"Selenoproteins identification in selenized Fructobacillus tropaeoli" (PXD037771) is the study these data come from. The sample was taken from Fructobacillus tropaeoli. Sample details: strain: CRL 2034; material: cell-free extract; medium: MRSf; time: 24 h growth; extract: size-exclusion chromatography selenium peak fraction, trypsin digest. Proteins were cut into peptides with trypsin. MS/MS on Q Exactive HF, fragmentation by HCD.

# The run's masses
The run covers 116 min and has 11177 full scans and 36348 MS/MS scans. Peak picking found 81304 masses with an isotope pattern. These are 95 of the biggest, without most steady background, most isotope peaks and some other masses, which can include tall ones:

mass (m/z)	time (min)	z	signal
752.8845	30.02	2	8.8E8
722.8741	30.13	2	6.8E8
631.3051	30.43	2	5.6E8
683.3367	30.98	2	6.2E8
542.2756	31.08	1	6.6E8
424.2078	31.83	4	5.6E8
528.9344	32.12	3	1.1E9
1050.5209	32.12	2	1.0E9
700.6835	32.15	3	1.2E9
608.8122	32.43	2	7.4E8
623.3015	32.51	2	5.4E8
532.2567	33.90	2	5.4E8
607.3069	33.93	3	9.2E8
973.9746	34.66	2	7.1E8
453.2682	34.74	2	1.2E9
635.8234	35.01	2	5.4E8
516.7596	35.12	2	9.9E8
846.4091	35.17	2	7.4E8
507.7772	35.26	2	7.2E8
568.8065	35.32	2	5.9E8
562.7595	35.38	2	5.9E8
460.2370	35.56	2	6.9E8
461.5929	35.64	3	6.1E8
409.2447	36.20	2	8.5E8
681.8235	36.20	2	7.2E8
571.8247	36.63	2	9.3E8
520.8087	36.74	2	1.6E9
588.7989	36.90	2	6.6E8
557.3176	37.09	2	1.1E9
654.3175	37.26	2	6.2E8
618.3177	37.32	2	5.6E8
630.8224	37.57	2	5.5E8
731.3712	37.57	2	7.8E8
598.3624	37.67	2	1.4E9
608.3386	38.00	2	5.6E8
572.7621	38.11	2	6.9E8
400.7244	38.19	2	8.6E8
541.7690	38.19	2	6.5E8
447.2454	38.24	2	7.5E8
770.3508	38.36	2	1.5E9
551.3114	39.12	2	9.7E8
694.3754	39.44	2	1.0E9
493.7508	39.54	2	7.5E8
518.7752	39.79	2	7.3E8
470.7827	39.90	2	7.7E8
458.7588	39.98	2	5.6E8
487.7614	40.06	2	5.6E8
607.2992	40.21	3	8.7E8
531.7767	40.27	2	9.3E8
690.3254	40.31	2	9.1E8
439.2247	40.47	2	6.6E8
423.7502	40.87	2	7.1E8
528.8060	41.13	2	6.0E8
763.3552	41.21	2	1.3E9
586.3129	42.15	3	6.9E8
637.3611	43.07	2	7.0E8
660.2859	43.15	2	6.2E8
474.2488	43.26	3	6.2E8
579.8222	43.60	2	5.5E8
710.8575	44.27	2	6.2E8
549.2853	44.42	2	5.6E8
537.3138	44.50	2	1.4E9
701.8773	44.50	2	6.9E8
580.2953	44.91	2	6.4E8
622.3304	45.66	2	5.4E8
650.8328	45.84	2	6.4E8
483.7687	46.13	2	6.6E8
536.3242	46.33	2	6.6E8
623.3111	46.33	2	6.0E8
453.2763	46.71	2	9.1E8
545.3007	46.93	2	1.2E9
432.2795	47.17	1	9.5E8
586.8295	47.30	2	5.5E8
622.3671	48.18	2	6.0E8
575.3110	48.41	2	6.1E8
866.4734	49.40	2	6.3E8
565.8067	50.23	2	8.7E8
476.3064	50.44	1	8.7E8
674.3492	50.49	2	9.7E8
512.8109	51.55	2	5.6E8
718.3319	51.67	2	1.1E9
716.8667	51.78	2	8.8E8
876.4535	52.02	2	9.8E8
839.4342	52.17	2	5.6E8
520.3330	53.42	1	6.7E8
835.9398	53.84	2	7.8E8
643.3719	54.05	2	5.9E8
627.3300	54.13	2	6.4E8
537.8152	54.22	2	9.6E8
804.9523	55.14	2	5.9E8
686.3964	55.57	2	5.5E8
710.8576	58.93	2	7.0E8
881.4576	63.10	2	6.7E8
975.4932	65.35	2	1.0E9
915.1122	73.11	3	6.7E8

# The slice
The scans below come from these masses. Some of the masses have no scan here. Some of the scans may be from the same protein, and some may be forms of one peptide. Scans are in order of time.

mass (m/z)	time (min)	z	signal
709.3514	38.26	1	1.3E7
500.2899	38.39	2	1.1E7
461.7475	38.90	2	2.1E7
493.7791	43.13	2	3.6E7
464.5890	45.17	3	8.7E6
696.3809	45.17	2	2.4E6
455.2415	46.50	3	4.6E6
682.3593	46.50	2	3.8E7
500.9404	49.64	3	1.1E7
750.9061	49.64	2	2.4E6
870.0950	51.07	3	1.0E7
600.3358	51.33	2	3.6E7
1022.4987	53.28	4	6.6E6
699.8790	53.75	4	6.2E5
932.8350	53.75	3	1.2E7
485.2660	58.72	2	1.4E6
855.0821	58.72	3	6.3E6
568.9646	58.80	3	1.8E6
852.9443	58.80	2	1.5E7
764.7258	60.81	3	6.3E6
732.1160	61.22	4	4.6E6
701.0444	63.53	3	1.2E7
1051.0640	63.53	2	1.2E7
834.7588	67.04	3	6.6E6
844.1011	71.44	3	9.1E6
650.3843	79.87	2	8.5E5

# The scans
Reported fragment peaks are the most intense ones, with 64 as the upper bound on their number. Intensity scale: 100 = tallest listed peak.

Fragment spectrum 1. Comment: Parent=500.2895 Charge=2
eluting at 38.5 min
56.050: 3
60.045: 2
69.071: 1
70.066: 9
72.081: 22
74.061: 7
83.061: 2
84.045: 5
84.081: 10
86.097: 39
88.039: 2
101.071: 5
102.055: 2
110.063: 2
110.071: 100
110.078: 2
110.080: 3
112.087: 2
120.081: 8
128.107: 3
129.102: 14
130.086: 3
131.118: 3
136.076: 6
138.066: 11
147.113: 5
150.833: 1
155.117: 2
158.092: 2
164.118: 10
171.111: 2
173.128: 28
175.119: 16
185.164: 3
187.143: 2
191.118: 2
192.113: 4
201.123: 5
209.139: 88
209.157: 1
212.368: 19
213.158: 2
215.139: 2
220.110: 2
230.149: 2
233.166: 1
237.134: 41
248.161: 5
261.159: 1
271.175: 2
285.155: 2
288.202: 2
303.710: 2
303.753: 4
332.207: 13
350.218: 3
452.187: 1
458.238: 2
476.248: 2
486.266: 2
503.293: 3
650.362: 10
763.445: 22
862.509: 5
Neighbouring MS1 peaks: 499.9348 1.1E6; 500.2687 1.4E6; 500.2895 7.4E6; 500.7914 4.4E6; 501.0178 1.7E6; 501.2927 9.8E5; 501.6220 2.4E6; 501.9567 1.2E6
Peptide candidates:
1. HVIFNTIR 0.99
Protein: Ribonuclease J (rnj, A0A3F3H282)
Marked peaks: 175.119 -> y1, 288.202 -> y2, 503.293 -> y4, 650.362 -> y5, 763.445 -> y6, 862.509 -> y7, 237.134 -> b2, 350.218 -> b3, 158.092 -> y1-NH3, 271.175 -> y2-NH3, 486.266 -> y4-NH3, 332.207 -> b3-H2O, 209.139 -> a2, 185.164 -> internal-VI-CO, 187.143 -> internal-TI-CO, 213.158 -> internal-VI, 215.139 -> internal-TI, 233.166 -> internal-IF-CO, 261.159 -> internal-IF, 476.248 -> internal-IFNT, 72.081 -> immonium V, 74.061 -> immonium T, 86.097 -> immonium L/I, 110.071 -> immonium H, 112.087 -> immonium R-NH3, 120.081 -> immonium F

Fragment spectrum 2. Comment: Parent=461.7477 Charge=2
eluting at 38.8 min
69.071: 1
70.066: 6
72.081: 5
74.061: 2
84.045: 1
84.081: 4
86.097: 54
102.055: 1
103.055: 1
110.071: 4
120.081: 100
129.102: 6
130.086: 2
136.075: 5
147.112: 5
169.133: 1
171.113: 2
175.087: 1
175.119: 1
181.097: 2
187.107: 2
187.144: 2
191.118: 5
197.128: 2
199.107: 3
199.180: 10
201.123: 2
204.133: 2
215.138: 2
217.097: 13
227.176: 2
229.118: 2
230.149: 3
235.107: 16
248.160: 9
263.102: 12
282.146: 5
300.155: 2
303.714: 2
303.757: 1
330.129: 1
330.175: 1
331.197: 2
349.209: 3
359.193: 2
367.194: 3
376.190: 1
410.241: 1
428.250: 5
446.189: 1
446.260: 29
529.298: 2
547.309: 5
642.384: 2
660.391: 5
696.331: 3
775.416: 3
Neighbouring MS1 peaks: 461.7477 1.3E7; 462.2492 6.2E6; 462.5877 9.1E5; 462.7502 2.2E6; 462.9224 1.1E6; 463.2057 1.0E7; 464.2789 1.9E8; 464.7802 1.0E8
Peptide candidates:
1. FDLTPTTK 0.99
Protein: Ribonuclease J (rnj, A0A3F3H282)
Marked peaks: 147.112 -> y1, 248.160 -> y2, 349.209 -> y3, 446.260 -> y4, 547.309 -> y5, 660.391 -> y6, 775.416 -> y7, 263.102 -> b2, 376.190 -> b3, 129.102 -> y1-H2O, 130.086 -> y1-NH3, 230.149 -> y2-H2O, 331.197 -> y3-H2O, 428.250 -> y4-H2O, 529.298 -> y5-H2O, 642.384 -> y6-H2O, 235.107 -> a2, 171.113 -> internal-TP-CO, 181.097 -> internal-TP-H2O, 187.144 -> internal-LT-CO, 197.128 -> internal-LT-H2O, 199.107 -> internal-TP, 201.123 -> internal-DL-CO, 215.138 -> internal-LT, 229.118 -> internal-DL, 282.146 -> internal-TPT-H2O, 300.155 -> internal-TPT, 70.066 -> immonium P, 74.061 -> immonium T, 84.081 -> immonium K-NH3, 86.097 -> immonium L/I, 120.081 -> immonium F

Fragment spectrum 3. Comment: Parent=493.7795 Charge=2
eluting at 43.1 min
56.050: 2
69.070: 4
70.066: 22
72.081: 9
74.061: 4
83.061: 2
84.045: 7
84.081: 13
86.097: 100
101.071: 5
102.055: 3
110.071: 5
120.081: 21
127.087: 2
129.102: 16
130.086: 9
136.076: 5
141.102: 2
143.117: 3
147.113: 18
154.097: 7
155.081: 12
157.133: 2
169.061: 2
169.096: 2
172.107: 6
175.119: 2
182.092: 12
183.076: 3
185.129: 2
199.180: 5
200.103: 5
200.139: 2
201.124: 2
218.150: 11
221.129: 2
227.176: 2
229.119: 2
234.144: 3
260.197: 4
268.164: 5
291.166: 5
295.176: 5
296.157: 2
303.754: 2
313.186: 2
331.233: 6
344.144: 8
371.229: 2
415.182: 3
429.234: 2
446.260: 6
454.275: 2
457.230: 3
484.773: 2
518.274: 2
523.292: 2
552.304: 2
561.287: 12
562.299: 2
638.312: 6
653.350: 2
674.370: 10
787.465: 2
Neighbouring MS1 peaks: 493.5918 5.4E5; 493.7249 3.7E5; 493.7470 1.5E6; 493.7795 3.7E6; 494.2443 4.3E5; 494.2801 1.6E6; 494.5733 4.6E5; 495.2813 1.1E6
Peptide candidates:
1. QAIIDDLAK 0.99
Protein: Ribonuclease J (rnj, A0A3F3H282)
Marked peaks: 147.113 -> y1, 218.150 -> y2, 331.233 -> y3, 446.260 -> y4, 561.287 -> y5, 674.370 -> y6, 200.103 -> b2, 313.186 -> b3, 129.102 -> y1-H2O, 130.086 -> y1-NH3, 200.139 -> y2-H2O, 201.124 -> y2-NH3, 429.234 -> y4-NH3, 182.092 -> b2-H2O, 183.076 -> b2-NH3, 295.176 -> b3-H2O, 296.157 -> b3-NH3, 523.292 -> b5-H2O, 638.312 -> b6-H2O, 101.071 -> a1, 172.107 -> a2, 484.773 -> precursor-H2O++, 157.133 -> internal-AI-CO, 185.129 -> internal-AI, 199.180 -> internal-II-CO, 227.176 -> internal-II, 229.119 -> internal-ID, 344.144 -> internal-IDD, 415.182 -> internal-DDLA, 457.230 -> internal-IIDD, 84.045 -> immonium Q-NH3, 84.081 -> immonium K-NH3, 86.097 -> immonium L/I

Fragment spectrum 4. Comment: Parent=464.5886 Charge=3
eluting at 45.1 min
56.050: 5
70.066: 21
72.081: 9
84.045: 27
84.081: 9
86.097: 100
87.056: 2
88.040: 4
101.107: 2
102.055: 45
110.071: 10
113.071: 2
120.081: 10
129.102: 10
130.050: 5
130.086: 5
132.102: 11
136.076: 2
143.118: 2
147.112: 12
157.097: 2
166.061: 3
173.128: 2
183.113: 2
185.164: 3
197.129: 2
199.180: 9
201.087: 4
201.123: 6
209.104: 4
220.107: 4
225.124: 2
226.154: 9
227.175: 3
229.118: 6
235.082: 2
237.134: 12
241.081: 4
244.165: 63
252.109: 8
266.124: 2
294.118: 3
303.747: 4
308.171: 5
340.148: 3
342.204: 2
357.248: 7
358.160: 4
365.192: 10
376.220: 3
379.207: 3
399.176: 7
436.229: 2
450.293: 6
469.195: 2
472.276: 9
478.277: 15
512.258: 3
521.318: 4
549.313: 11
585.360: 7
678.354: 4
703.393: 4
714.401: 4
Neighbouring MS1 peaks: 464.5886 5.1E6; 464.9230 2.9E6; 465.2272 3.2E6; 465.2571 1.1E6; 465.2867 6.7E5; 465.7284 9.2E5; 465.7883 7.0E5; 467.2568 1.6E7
Peptide candidates:
1. VHAGLAEELDIPK 0.99
Protein: Ribonuclease J (rnj, A0A3F3H282)
Marked peaks: 147.112 -> y1, 244.165 -> y2, 357.248 -> y3, 472.276 -> y4, 585.360 -> y5, 714.401 -> y6, 237.134 -> b2, 308.171 -> b3, 365.192 -> b4, 478.277 -> b5, 549.313 -> b6, 678.354 -> b7, 129.102 -> y1-H2O, 130.086 -> y1-NH3, 226.154 -> y2-H2O, 521.318 -> a6, 201.087 -> internal-AE, 201.123 -> internal-LD-CO, 209.104 -> internal-HA, 229.118 -> internal-LD, 266.124 -> internal-HAG, 340.148 -> internal-ELD-H2O, 342.204 -> internal-LDI, 358.160 -> internal-ELD, 379.207 -> internal-HAGL, 70.066 -> immonium P, 72.081 -> immonium V, 84.045 -> immonium E-H2O, 84.081 -> immonium K-NH3, 86.097 -> immonium L/I, 88.040 -> immonium D, 101.107 -> immonium K, 102.055 -> immonium E, 110.071 -> immonium H

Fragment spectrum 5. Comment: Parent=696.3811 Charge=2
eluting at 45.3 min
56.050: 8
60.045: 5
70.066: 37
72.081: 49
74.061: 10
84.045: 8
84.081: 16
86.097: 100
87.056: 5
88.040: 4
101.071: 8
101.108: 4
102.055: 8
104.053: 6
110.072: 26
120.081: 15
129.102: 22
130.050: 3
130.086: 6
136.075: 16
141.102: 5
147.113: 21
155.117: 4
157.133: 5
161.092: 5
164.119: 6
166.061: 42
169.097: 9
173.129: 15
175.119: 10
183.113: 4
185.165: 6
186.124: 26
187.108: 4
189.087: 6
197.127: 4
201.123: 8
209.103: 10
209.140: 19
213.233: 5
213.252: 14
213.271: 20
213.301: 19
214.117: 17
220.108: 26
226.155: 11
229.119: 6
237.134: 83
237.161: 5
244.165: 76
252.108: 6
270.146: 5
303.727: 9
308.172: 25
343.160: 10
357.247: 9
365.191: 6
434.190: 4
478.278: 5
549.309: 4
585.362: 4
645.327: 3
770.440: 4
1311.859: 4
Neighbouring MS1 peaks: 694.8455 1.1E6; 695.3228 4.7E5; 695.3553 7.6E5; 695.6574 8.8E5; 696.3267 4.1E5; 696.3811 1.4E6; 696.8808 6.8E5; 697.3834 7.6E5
Same neutral mass as scan 4, in a different charge state and at about the same time. The peaks in common include that scan's b3, b4, b5, b6, y1, y2, y3 and y5.
Peptide candidates:
1. VHAGLAEELDIPK 0.99
Protein: Ribonuclease J (rnj, A0A3F3H282)
Marked peaks: 147.113 -> y1, 244.165 -> y2, 357.247 -> y3, 585.362 -> y5, 237.134 -> b2, 308.172 -> b3, 365.191 -> b4, 478.278 -> b5, 549.309 -> b6, 129.102 -> y1-H2O, 130.086 -> y1-NH3, 226.155 -> y2-H2O, 209.140 -> a2, 201.123 -> internal-LD-CO, 209.103 -> internal-HA, 229.119 -> internal-LD, 70.066 -> immonium P, 72.081 -> immonium V, 84.045 -> immonium E-H2O, 84.081 -> immonium K-NH3, 86.097 -> immonium L/I, 88.040 -> immonium D, 101.108 -> immonium K, 102.055 -> immonium E, 110.072 -> immonium H

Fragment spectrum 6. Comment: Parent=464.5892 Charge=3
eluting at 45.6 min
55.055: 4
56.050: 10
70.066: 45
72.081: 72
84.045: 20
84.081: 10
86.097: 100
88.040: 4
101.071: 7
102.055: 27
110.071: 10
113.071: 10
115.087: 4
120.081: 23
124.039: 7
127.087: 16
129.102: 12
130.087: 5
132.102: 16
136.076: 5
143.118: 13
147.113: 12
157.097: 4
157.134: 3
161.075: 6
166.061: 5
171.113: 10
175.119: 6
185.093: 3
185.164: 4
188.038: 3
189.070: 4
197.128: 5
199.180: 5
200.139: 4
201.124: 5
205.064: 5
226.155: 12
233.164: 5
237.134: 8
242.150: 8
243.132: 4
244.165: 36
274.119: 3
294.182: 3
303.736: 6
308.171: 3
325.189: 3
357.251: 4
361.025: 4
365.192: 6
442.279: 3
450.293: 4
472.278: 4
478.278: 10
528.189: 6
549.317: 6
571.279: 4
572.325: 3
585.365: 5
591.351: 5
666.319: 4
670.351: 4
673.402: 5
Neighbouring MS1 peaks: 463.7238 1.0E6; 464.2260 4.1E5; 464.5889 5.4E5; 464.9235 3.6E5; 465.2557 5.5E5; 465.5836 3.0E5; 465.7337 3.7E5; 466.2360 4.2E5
Same precursor as scan 4 and at about the same time. The peaks in common include scan 4's b4, b5, b6, y1, y2, y3, y4 and y5.
Peptide candidates:
1. VHAGLAEELDIPK 0.99
Protein: Ribonuclease J (rnj, A0A3F3H282)
Marked peaks: 147.113 -> y1, 244.165 -> y2, 357.251 -> y3, 472.278 -> y4, 585.365 -> y5, 237.134 -> b2, 308.171 -> b3, 365.192 -> b4, 478.278 -> b5, 549.317 -> b6, 129.102 -> y1-H2O, 130.087 -> y1-NH3, 226.155 -> y2-H2O, 143.118 -> internal-GL-CO, 171.113 -> internal-GL, 242.150 -> internal-AGL, 243.132 -> internal-EL, 70.066 -> immonium P, 72.081 -> immonium V, 84.045 -> immonium E-H2O, 84.081 -> immonium K-NH3, 86.097 -> immonium L/I, 88.040 -> immonium D, 102.055 -> immonium E, 110.071 -> immonium H

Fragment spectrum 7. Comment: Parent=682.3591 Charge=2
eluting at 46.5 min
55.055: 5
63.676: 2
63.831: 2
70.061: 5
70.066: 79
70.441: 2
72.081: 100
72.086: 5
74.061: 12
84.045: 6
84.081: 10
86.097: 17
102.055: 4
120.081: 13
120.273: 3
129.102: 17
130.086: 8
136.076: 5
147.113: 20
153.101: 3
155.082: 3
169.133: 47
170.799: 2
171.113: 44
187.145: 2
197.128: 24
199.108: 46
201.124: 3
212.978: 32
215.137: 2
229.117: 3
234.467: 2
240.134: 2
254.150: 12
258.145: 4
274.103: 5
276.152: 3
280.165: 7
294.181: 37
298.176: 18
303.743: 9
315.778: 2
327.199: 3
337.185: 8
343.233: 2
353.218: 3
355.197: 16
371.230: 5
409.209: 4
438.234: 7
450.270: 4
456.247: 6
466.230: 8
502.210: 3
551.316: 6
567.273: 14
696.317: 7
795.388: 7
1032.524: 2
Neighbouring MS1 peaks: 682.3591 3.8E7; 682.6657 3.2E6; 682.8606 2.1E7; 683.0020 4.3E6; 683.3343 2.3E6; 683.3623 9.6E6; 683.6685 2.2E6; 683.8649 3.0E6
Peptide candidates:
1. TPVGTIVETGDFK 0.99
Protein: Ribonuclease J (rnj, A0A3F3H282)
Marked peaks: 147.113 -> y1, 294.181 -> y2, 409.209 -> y3, 466.230 -> y4, 567.273 -> y5, 696.317 -> y6, 795.388 -> y7, 199.108 -> b2, 298.176 -> b3, 355.197 -> b4, 456.247 -> b5, 129.102 -> y1-H2O, 130.086 -> y1-NH3, 280.165 -> b3-H2O, 337.185 -> b4-H2O, 438.234 -> b5-H2O, 551.316 -> b6-H2O, 74.061 -> a1, 171.113 -> a2, 169.133 -> internal-PV-CO, 187.145 -> internal-TI-CO, 197.128 -> internal-PV, 201.124 -> internal-VE-CO, 215.137 -> internal-TI, 229.117 -> internal-VE, 240.134 -> internal-VGT-H2O, 254.150 -> internal-PVG, 258.145 -> internal-VGT, 274.103 -> internal-TGD, 371.230 -> internal-VGTI, 70.066 -> immonium P, 72.081 -> immonium V, 84.045 -> immonium E-H2O, 84.081 -> immonium K-NH3, 86.097 -> immonium L/I, 102.055 -> immonium E, 120.081 -> immonium F

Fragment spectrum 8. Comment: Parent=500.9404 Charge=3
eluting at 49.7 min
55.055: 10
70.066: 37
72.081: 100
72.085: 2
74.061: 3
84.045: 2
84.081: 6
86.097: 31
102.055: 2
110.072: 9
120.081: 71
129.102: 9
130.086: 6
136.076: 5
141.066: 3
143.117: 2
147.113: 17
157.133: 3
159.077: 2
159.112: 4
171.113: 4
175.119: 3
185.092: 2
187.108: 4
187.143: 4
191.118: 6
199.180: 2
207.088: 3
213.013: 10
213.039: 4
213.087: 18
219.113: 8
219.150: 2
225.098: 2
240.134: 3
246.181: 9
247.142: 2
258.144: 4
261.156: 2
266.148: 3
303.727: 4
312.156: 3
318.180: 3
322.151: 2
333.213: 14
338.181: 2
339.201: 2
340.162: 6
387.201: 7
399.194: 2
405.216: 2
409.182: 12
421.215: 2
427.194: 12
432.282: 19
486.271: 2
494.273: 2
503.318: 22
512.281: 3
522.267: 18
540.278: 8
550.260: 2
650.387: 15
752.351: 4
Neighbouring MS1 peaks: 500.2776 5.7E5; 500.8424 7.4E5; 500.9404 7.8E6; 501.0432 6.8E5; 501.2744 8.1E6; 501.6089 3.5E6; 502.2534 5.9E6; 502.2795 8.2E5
Peptide candidates:
1. TTHSIPDVFAVSVK 0.99
Protein: Ribonuclease J (rnj, A0A3F3H282)
Marked peaks: 147.113 -> y1, 74.061 -> y1++, 246.181 -> y2, 333.213 -> y3, 432.282 -> y4, 503.318 -> y5, 650.387 -> y6, 340.162 -> b3, 427.194 -> b4, 540.278 -> b5, 752.351 -> b7, 129.102 -> y1-H2O, 130.086 -> y1-NH3, 185.092 -> b2-H2O, 322.151 -> b3-H2O, 409.182 -> b4-H2O, 522.267 -> b5-H2O, 512.281 -> a5, 143.117 -> internal-AV-CO, 159.112 -> internal-VS-CO, 171.113 -> internal-AV, 187.108 -> internal-VS, 191.118 -> internal-FA-CO, 207.088 -> internal-HS-H2O, 213.087 -> internal-PD, 219.113 -> internal-FA, 219.150 -> internal-VF-CO, 225.098 -> internal-HS, 240.134 -> internal-AVS-H2O, 247.142 -> internal-VF, 258.144 -> internal-AVS, 312.156 -> internal-PDV, 318.180 -> internal-VFA, 338.181 -> internal-HSI, 405.216 -> internal-FAVS, 70.066 -> immonium P, 72.081 -> immonium V, 84.081 -> immonium K-NH3, 86.097 -> immonium L/I, 110.072 -> immonium H, 120.081 -> immonium F

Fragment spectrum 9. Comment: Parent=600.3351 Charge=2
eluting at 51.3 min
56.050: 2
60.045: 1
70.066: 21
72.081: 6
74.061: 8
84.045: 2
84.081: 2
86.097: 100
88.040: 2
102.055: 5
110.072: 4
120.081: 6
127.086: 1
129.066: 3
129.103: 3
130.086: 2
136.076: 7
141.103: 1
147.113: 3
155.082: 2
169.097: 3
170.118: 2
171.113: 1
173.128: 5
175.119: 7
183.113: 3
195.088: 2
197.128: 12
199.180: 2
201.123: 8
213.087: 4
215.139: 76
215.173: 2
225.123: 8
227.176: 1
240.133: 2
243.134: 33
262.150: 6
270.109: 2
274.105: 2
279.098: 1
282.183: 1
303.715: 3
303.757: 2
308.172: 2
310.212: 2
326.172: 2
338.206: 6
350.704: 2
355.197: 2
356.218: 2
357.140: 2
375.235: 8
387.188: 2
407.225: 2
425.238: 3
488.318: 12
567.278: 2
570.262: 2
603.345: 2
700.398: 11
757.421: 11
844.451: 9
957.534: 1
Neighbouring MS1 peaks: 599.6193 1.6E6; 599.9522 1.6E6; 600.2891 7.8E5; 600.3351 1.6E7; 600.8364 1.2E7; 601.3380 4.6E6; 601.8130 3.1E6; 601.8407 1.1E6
Peptide candidates:
1. EILSGPDILSR 0.99
Protein: Ribonuclease J (rnj, A0A3F3H282)
Marked peaks: 175.119 -> y1, 262.150 -> y2, 375.235 -> y3, 488.318 -> y4, 603.345 -> y5, 700.398 -> y6, 350.704 -> y6++, 757.421 -> y7, 844.451 -> y8, 957.534 -> y9, 243.134 -> b2, 356.218 -> b3, 225.123 -> b2-H2O, 338.206 -> b3-H2O, 425.238 -> b4-H2O, 102.055 -> a1, 215.139 -> a2, 127.086 -> internal-GP-CO, 155.082 -> internal-GP, 173.128 -> internal-LS-CO, 183.113 -> internal-LS-H2O, 199.180 -> internal-IL-CO, 201.123 -> internal-LS, 213.087 -> internal-PD, 227.176 -> internal-IL, 270.109 -> internal-GPD, 326.172 -> internal-PDI, 355.197 -> internal-LSGP, 357.140 -> internal-SGPD, 60.045 -> immonium S, 70.066 -> immonium P, 84.045 -> immonium E-H2O, 86.097 -> immonium L/I, 88.040 -> immonium D

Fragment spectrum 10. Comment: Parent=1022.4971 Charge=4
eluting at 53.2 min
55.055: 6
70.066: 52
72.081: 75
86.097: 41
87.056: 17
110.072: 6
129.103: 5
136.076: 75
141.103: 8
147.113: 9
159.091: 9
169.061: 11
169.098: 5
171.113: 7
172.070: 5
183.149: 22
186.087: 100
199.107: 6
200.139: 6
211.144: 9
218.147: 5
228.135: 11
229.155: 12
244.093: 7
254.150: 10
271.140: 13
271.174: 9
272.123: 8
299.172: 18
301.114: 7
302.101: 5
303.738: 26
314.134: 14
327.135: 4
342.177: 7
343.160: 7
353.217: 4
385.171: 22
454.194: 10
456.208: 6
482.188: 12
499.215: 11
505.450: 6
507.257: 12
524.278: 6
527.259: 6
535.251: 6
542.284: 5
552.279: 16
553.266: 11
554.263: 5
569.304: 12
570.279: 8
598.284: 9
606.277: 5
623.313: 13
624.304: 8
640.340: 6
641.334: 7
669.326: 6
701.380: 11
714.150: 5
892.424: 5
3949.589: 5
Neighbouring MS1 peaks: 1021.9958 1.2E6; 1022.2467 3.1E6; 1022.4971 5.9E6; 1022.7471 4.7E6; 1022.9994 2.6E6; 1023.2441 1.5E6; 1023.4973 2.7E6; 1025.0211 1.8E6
Peptide candidates: unidentified

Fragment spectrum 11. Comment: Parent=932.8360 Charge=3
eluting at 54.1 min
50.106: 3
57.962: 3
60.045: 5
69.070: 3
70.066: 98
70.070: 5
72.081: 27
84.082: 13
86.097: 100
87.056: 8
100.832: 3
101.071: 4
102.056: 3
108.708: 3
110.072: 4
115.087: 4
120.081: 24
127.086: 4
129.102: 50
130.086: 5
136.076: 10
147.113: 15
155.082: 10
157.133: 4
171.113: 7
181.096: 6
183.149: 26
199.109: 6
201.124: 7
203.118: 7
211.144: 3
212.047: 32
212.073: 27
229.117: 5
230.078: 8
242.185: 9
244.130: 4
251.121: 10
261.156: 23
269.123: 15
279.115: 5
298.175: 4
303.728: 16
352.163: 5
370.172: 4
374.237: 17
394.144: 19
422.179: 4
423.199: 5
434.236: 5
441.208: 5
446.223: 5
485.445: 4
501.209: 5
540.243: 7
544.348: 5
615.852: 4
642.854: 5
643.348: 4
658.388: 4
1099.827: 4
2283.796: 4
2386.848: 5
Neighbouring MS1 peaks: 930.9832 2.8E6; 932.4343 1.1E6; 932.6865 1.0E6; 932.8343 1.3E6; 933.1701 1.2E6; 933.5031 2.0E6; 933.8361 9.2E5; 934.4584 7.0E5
Peptide candidates:
1. LKPNDNVIFSSSPIPGNTASVNAVINK 0.90
Protein: Ribonuclease J (rnj, A0A3F3H282)
Marked peaks: 147.113 -> y1, 261.156 -> y2, 374.237 -> y3, 544.348 -> y5, 658.388 -> y6, 642.854 -> y13++, 242.185 -> b2, 129.102 -> y1-H2O, 130.086 -> y1-NH3, 244.130 -> y2-NH3, 127.086 -> internal-PG-CO, 155.082 -> internal-PG, 171.113 -> internal-AV, 183.149 -> internal-PI-CO, 211.144 -> internal-PI, 230.078 -> internal-ND, 269.123 -> internal-PGN, 298.175 -> internal-SPI, 370.172 -> internal-PGNT, 441.208 -> internal-PGNTA, 540.243 -> internal-PNDNV, 60.045 -> immonium S, 70.066 -> immonium P, 72.081 -> immonium V, 84.082 -> immonium K-NH3, 86.097 -> immonium L/I, 87.056 -> immonium N, 120.081 -> immonium F

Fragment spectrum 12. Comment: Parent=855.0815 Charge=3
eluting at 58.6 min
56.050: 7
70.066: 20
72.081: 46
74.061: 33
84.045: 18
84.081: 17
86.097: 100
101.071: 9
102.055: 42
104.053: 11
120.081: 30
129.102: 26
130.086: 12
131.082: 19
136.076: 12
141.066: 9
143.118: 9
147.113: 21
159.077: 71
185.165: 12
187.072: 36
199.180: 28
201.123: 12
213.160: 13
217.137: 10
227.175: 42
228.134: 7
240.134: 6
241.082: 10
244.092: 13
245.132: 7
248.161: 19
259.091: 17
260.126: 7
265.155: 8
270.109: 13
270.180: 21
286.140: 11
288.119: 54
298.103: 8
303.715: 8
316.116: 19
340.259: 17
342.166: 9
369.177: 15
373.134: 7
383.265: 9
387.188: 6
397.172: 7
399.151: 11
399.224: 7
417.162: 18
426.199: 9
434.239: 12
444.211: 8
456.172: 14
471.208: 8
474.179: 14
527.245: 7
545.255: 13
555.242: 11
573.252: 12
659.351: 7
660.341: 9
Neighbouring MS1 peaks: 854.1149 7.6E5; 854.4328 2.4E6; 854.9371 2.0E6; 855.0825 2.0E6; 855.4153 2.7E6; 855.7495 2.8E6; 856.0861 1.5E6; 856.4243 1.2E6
Peptide candidates:
1. TGEEGVLLLMSDSTNAERPEWTK 0.90
Protein: Ribonuclease J (rnj, A0A3F3H282)
Marked peaks: 147.113 -> y1, 74.061 -> y1++, 248.161 -> y2, 434.239 -> y3, 660.341 -> y5, 159.077 -> b2, 288.119 -> b3, 417.162 -> b4, 474.179 -> b5, 573.252 -> b6, 129.102 -> y1-H2O, 130.086 -> y1-NH3, 141.066 -> b2-H2O, 270.109 -> b3-H2O, 399.151 -> b4-H2O, 456.172 -> b5-H2O, 555.242 -> b6-H2O, 131.082 -> a2, 260.126 -> a3, 545.255 -> a6, 185.165 -> internal-VL-CO, 187.072 -> internal-GE, 199.180 -> internal-LL-CO, 213.160 -> internal-VL, 217.137 -> internal-LM-CO, 227.175 -> internal-LL, 241.082 -> internal-EE-H2O, 245.132 -> internal-LM, 259.091 -> internal-EE, 270.180 -> internal-GVL, 286.140 -> internal-EGV, 298.103 -> internal-GEE-H2O, 316.116 -> internal-GEE, 340.259 -> internal-LLL, 373.134 -> internal-GEEG, 383.265 -> internal-GVLL, 399.224 -> internal-EGVL, 70.066 -> immonium P, 72.081 -> immonium V, 84.045 -> immonium E-H2O, 84.081 -> immonium K-NH3, 86.097 -> immonium L/I, 102.055 -> immonium E, 104.053 -> immonium M

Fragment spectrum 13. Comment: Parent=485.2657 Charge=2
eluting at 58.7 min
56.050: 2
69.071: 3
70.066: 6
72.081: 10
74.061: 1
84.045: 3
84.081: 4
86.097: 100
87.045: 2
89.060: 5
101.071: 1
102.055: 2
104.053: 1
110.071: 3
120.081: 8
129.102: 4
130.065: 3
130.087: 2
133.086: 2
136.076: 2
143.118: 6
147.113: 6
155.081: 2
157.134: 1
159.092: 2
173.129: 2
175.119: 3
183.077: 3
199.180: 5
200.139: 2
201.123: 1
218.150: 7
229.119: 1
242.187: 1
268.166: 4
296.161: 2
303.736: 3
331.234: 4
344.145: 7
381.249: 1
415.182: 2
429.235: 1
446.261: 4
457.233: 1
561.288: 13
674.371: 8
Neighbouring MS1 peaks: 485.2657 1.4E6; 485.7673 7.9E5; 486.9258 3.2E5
Relative to scan 3, the neutral mass is about 17.03 Da lighter. Shared peaks include that scan's y1, y2, y3, y4, y5 and y6. Moved by the same mass: scan 3's b2 to 183.077, b3 to 296.161.
Peptide candidates:
1. [-17.0265]-QAIIDDLAK 0.99
Protein: Ribonuclease J (rnj, A0A3F3H282)
Marked peaks: 147.113 -> y1, 218.150 -> y2, 331.234 -> y3, 446.261 -> y4, 561.288 -> y5, 674.371 -> y6, 183.077 -> b2, 296.161 -> b3, 129.102 -> y1-H2O, 130.087 -> y1-NH3, 200.139 -> y2-H2O, 201.123 -> y2-NH3, 429.235 -> y4-NH3, 84.045 -> a1, 155.081 -> a2, 268.166 -> a3, 229.119 -> internal-ID, 344.145 -> internal-IDD, 415.182 -> internal-DDLA, 457.233 -> internal-IIDD, 84.081 -> immonium K-NH3, 86.097 -> immonium L/I, 101.071 -> immonium Q

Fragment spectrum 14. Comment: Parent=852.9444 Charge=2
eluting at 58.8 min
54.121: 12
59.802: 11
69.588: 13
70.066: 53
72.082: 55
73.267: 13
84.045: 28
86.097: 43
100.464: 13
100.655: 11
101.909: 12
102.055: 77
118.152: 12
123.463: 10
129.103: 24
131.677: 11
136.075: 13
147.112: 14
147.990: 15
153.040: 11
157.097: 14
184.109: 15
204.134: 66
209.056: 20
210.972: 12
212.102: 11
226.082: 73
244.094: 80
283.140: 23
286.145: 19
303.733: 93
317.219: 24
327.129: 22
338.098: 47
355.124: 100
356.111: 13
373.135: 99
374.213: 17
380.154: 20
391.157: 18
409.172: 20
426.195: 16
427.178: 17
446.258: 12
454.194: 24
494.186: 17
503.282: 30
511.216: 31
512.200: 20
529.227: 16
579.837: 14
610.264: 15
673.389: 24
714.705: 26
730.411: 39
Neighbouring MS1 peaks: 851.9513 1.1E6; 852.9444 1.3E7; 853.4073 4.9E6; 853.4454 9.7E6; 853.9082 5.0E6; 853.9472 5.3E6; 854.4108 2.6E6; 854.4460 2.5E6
Peptide candidates:
1. ENEVGVYALGGLGEIGK 0.99
Protein: Ribonuclease J (rnj, A0A3F3H282)
Marked peaks: 147.112 -> y1, 204.134 -> y2, 317.219 -> y3, 446.258 -> y4, 503.282 -> y5, 673.389 -> y7, 730.411 -> y8, 244.094 -> b2, 373.135 -> b3, 529.227 -> b5, 129.103 -> y1-H2O, 579.837 -> y12-H2O++, 226.082 -> b2-H2O, 355.124 -> b3-H2O, 356.111 -> b3-NH3, 454.194 -> b4-H2O, 511.216 -> b5-H2O, 512.200 -> b5-NH3, 102.055 -> a1, 157.097 -> internal-VG, 72.082 -> immonium V, 84.045 -> immonium E-H2O, 86.097 -> immonium L/I, 136.075 -> immonium Y

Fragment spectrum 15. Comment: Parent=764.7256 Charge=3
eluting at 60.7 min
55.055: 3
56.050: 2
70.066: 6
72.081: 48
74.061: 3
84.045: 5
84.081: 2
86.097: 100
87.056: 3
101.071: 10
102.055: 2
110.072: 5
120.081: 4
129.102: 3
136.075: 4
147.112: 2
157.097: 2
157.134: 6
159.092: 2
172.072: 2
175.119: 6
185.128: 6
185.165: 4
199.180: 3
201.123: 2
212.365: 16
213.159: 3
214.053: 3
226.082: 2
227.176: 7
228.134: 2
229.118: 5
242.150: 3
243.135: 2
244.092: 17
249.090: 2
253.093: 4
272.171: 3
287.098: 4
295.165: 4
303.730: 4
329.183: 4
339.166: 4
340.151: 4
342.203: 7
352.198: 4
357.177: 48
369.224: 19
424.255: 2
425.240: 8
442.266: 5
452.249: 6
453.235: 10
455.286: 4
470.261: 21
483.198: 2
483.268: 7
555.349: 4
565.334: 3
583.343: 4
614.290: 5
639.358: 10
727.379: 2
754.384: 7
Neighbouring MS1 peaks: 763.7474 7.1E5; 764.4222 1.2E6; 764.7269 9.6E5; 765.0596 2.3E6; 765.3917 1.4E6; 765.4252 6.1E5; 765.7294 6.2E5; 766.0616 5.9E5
Peptide candidates:
1. DHTFILENGDVLALDGVNPPR 0.90
Protein: Ribonuclease J (rnj, A0A3F3H282)
Marked peaks: 175.119 -> y1, 272.171 -> y2, 369.224 -> y3, 483.268 -> y4, 639.358 -> y6, 754.384 -> y7, 253.093 -> b2, 614.290 -> b5, 727.379 -> b6, 352.198 -> y3-NH3, 483.198 -> b4-H2O, 129.102 -> internal-GV-CO, 157.097 -> internal-GV, 157.134 -> internal-LA-CO, 172.072 -> internal-NG, 185.128 -> internal-LA, 185.165 -> internal-VL-CO, 199.180 -> internal-IL-CO, 201.123 -> internal-LD-CO, 213.159 -> internal-VL, 226.082 -> internal-EN-H2O, 227.176 -> internal-IL, 229.118 -> internal-LD, 243.135 -> internal-LE, 244.092 -> internal-EN, 287.098 -> internal-NGD, 339.166 -> internal-LEN-H2O, 357.177 -> internal-LEN, 470.261 -> internal-ILEN, 70.066 -> immonium P, 72.081 -> immonium V, 74.061 -> immonium T, 84.045 -> immonium E-H2O, 86.097 -> immonium L/I, 87.056 -> immonium N, 102.055 -> immonium E, 110.072 -> immonium H, 120.081 -> immonium F

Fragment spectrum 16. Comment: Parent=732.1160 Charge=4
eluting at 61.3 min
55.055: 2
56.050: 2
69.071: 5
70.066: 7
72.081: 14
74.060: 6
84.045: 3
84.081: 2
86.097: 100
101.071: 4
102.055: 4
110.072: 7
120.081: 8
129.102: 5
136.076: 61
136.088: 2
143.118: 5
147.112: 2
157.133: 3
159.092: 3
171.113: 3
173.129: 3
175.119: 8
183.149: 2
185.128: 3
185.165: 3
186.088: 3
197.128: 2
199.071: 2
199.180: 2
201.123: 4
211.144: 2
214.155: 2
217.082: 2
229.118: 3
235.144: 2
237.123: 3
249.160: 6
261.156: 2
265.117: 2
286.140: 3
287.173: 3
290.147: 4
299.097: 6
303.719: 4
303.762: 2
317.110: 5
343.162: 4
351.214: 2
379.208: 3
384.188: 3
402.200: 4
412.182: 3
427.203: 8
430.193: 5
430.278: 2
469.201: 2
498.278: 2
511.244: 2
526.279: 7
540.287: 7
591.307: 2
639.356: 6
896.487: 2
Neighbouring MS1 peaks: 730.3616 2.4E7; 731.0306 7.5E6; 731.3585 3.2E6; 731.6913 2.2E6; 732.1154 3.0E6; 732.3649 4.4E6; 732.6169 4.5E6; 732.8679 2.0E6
Peptide candidates:
1. IAGHFPAEDTYIDGSGIGDIGSIVLHDR 0.90
Protein: Ribonuclease J (rnj, A0A3F3H282)
Marked peaks: 175.119 -> y1, 290.147 -> y2, 427.203 -> y3, 540.287 -> y4, 639.356 -> y5, 896.487 -> y8, 185.128 -> b2, 379.208 -> b4, 526.279 -> b5, 511.244 -> b10-H2O++, 157.133 -> a2, 214.155 -> a3, 351.214 -> a4, 498.278 -> a5, 143.118 -> internal-GI-CO, 171.113 -> internal-GI, 173.129 -> internal-SI-CO, 199.071 -> internal-DT-H2O, 201.123 -> internal-SI, 217.082 -> internal-DT, 229.118 -> internal-ID, 237.123 -> internal-TY-CO, 265.117 -> internal-TY, 286.140 -> internal-IDG, 317.110 -> internal-DGSG, 343.162 -> internal-GIGD, 70.066 -> immonium P, 72.081 -> immonium V, 74.060 -> immonium T, 84.045 -> immonium E-H2O, 86.097 -> immonium L/I, 102.055 -> immonium E, 110.072 -> immonium H, 120.081 -> immonium F, 136.076 -> immonium Y

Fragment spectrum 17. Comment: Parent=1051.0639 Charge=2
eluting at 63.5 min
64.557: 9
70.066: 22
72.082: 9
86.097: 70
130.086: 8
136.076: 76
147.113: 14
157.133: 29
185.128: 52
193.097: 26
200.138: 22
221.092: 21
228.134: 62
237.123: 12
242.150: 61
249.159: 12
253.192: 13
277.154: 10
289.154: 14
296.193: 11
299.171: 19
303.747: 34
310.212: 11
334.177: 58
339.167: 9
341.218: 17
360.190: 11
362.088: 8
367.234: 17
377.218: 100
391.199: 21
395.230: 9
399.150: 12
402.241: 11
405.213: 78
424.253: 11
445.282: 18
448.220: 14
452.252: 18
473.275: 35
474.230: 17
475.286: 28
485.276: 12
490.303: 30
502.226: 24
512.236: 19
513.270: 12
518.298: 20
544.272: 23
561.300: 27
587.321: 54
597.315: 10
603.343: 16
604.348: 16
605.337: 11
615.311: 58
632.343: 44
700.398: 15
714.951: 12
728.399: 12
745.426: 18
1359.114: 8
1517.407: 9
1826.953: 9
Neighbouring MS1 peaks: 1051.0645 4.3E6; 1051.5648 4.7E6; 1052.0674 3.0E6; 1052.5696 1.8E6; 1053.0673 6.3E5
Peptide candidates:
1. ALGYLNIPDDALIEQSQIK 0.99
Protein: Ribonuclease J (rnj, A0A3F3H282)
Marked peaks: 147.113 -> y1, 475.286 -> y4, 603.343 -> y5, 185.128 -> b2, 242.150 -> b3, 405.213 -> b4, 518.298 -> b5, 632.343 -> b6, 745.426 -> b7, 130.086 -> y1-NH3, 615.311 -> b6-NH3, 728.399 -> b7-NH3, 157.133 -> a2, 377.218 -> a4, 490.303 -> a5, 604.348 -> a6, 334.177 -> internal-LGY, 341.218 -> internal-LNI, 391.199 -> internal-YLN, 399.150 -> internal-PDDA, 448.220 -> internal-GYLN, 512.236 -> internal-PDDAL, 70.066 -> immonium P, 86.097 -> immonium L/I, 136.076 -> immonium Y

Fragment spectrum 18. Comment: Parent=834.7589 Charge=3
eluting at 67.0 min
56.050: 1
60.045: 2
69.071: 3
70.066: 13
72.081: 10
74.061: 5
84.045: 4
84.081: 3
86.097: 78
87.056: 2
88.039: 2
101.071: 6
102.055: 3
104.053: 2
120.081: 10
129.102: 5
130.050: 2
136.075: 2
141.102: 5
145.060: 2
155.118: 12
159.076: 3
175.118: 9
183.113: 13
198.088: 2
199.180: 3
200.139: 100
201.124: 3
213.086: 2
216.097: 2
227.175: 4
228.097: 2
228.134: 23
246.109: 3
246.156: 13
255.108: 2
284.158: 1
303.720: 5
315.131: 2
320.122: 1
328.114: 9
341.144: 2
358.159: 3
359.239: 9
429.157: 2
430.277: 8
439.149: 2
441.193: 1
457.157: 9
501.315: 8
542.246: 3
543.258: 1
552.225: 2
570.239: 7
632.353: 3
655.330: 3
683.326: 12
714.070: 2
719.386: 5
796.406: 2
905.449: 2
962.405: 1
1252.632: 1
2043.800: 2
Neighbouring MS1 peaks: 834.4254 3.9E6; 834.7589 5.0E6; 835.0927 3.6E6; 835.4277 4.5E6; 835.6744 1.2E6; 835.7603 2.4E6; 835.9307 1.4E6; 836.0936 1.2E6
Peptide candidates:
1. NIPDDELLILSTGSQGESMAALAR at M+1 0.90
Protein: Ribonuclease J (rnj, A0A3F3H282)
Marked peaks: 175.118 -> y1, 246.156 -> y2, 359.239 -> y3, 430.277 -> y4, 501.315 -> y5, 632.353 -> y6, 719.386 -> y7, 905.449 -> y9, 683.326 -> y14++, 796.406 -> y16++, 228.134 -> b2, 87.056 -> a1, 200.139 -> a2, 145.060 -> internal-GS, 159.076 -> internal-TG, 183.113 -> internal-LS-H2O, 198.088 -> internal-SQ-H2O, 199.180 -> internal-LL-CO, 201.124 -> internal-LS, 213.086 -> internal-PD, 216.097 -> internal-SQ, 227.175 -> internal-LL, 228.097 -> internal-STG-H2O, 246.109 -> internal-STG, 315.131 -> internal-QGE, 328.114 -> internal-PDD, 358.159 -> internal-DEL, 457.157 -> internal-PDDE, 570.239 -> internal-PDDEL, 60.045 -> immonium S, 70.066 -> immonium P, 74.061 -> immonium T, 84.045 -> immonium E-H2O, 86.097 -> immonium L/I, 88.039 -> immonium D, 101.071 -> immonium Q, 102.055 -> immonium E, 104.053 -> immonium M

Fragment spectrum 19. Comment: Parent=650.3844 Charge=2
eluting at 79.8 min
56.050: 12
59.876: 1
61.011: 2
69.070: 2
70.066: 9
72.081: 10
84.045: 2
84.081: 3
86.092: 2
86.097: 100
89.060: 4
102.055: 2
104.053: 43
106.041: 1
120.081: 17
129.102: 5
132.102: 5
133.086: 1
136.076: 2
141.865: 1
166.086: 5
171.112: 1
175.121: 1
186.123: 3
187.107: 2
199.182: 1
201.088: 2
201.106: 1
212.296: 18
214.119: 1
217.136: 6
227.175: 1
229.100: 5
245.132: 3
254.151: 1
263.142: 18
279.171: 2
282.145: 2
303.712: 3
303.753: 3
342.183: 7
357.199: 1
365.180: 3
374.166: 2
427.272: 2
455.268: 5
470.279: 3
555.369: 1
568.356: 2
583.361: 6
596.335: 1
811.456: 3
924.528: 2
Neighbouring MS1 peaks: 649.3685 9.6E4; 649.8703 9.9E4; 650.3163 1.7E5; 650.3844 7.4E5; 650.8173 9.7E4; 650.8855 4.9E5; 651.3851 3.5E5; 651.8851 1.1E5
Peptide candidates:
1. KPMILPMLIMI 0.99
Protein: Ribonuclease J (rnj, A0A3F3H282)
Marked peaks: 132.102 -> y1, 263.142 -> y2, 357.199 -> b3, 470.279 -> b4, 583.361 -> b5, 811.456 -> b7, 245.132 -> y2-H2O, 555.369 -> a5, 199.182 -> internal-IL-CO, 201.106 -> internal-PM-CO, 227.175 -> internal-IL, 229.100 -> internal-PM, 342.183 -> internal-PMI, 455.268 -> internal-PMIL, 70.066 -> immonium P, 84.081 -> immonium K-NH3, 86.097 -> immonium L/I, 104.053 -> immonium M

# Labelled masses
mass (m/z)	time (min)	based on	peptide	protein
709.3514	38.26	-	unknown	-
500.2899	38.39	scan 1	HVIFNTIR	rnj
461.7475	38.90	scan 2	FDLTPTTK	rnj
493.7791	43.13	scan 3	QAIIDDLAK	rnj
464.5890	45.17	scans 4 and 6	VHAGLAEELDIPK	rnj
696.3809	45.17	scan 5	VHAGLAEELDIPK	rnj
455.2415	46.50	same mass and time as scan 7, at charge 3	TPVGTIVETGDFK	rnj
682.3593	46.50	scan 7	TPVGTIVETGDFK	rnj
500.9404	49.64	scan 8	TTHSIPDVFAVSVK	rnj
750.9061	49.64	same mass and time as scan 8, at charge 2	TTHSIPDVFAVSVK	rnj
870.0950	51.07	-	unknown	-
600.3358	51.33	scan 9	EILSGPDILSR	rnj
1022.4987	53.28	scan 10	unknown	-
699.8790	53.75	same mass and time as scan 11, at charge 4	LKPNDNVIFSSSPIPGNTASVNAVINK	rnj
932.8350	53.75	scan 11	LKPNDNVIFSSSPIPGNTASVNAVINK	rnj
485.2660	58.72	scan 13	[-17.0265]-QAIIDDLAK	rnj
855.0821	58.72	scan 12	TGEEGVLLLMSDSTNAERPEWTK	rnj
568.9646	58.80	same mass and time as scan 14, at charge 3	ENEVGVYALGGLGEIGK	rnj
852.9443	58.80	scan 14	ENEVGVYALGGLGEIGK	rnj
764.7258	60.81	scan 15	DHTFILENGDVLALDGVNPPR	rnj
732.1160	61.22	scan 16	IAGHFPAEDTYIDGSGIGDIGSIVLHDR	rnj
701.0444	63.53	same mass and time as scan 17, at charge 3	ALGYLNIPDDALIEQSQIK	rnj
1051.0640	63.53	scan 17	ALGYLNIPDDALIEQSQIK	rnj
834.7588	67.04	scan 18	NIPDDELLILSTGSQGESMAALAR at M+1	rnj
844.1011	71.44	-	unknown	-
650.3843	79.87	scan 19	KPMILPMLIMI	rnj

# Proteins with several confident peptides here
- Scans 1, 2, 3, 4, 5, 6, 7, 8, 9, 11, 12, 13, 14, 15, 16, 17, 18 and 19: 15 peptides of Ribonuclease J (rnj, A0A3F3H282). These scans cover residues 8-24, 142-176, 187-209, 272-314, 325-351, 402-463, 484-494, 511-518, 533-541 and 550-560 of its 560 residues.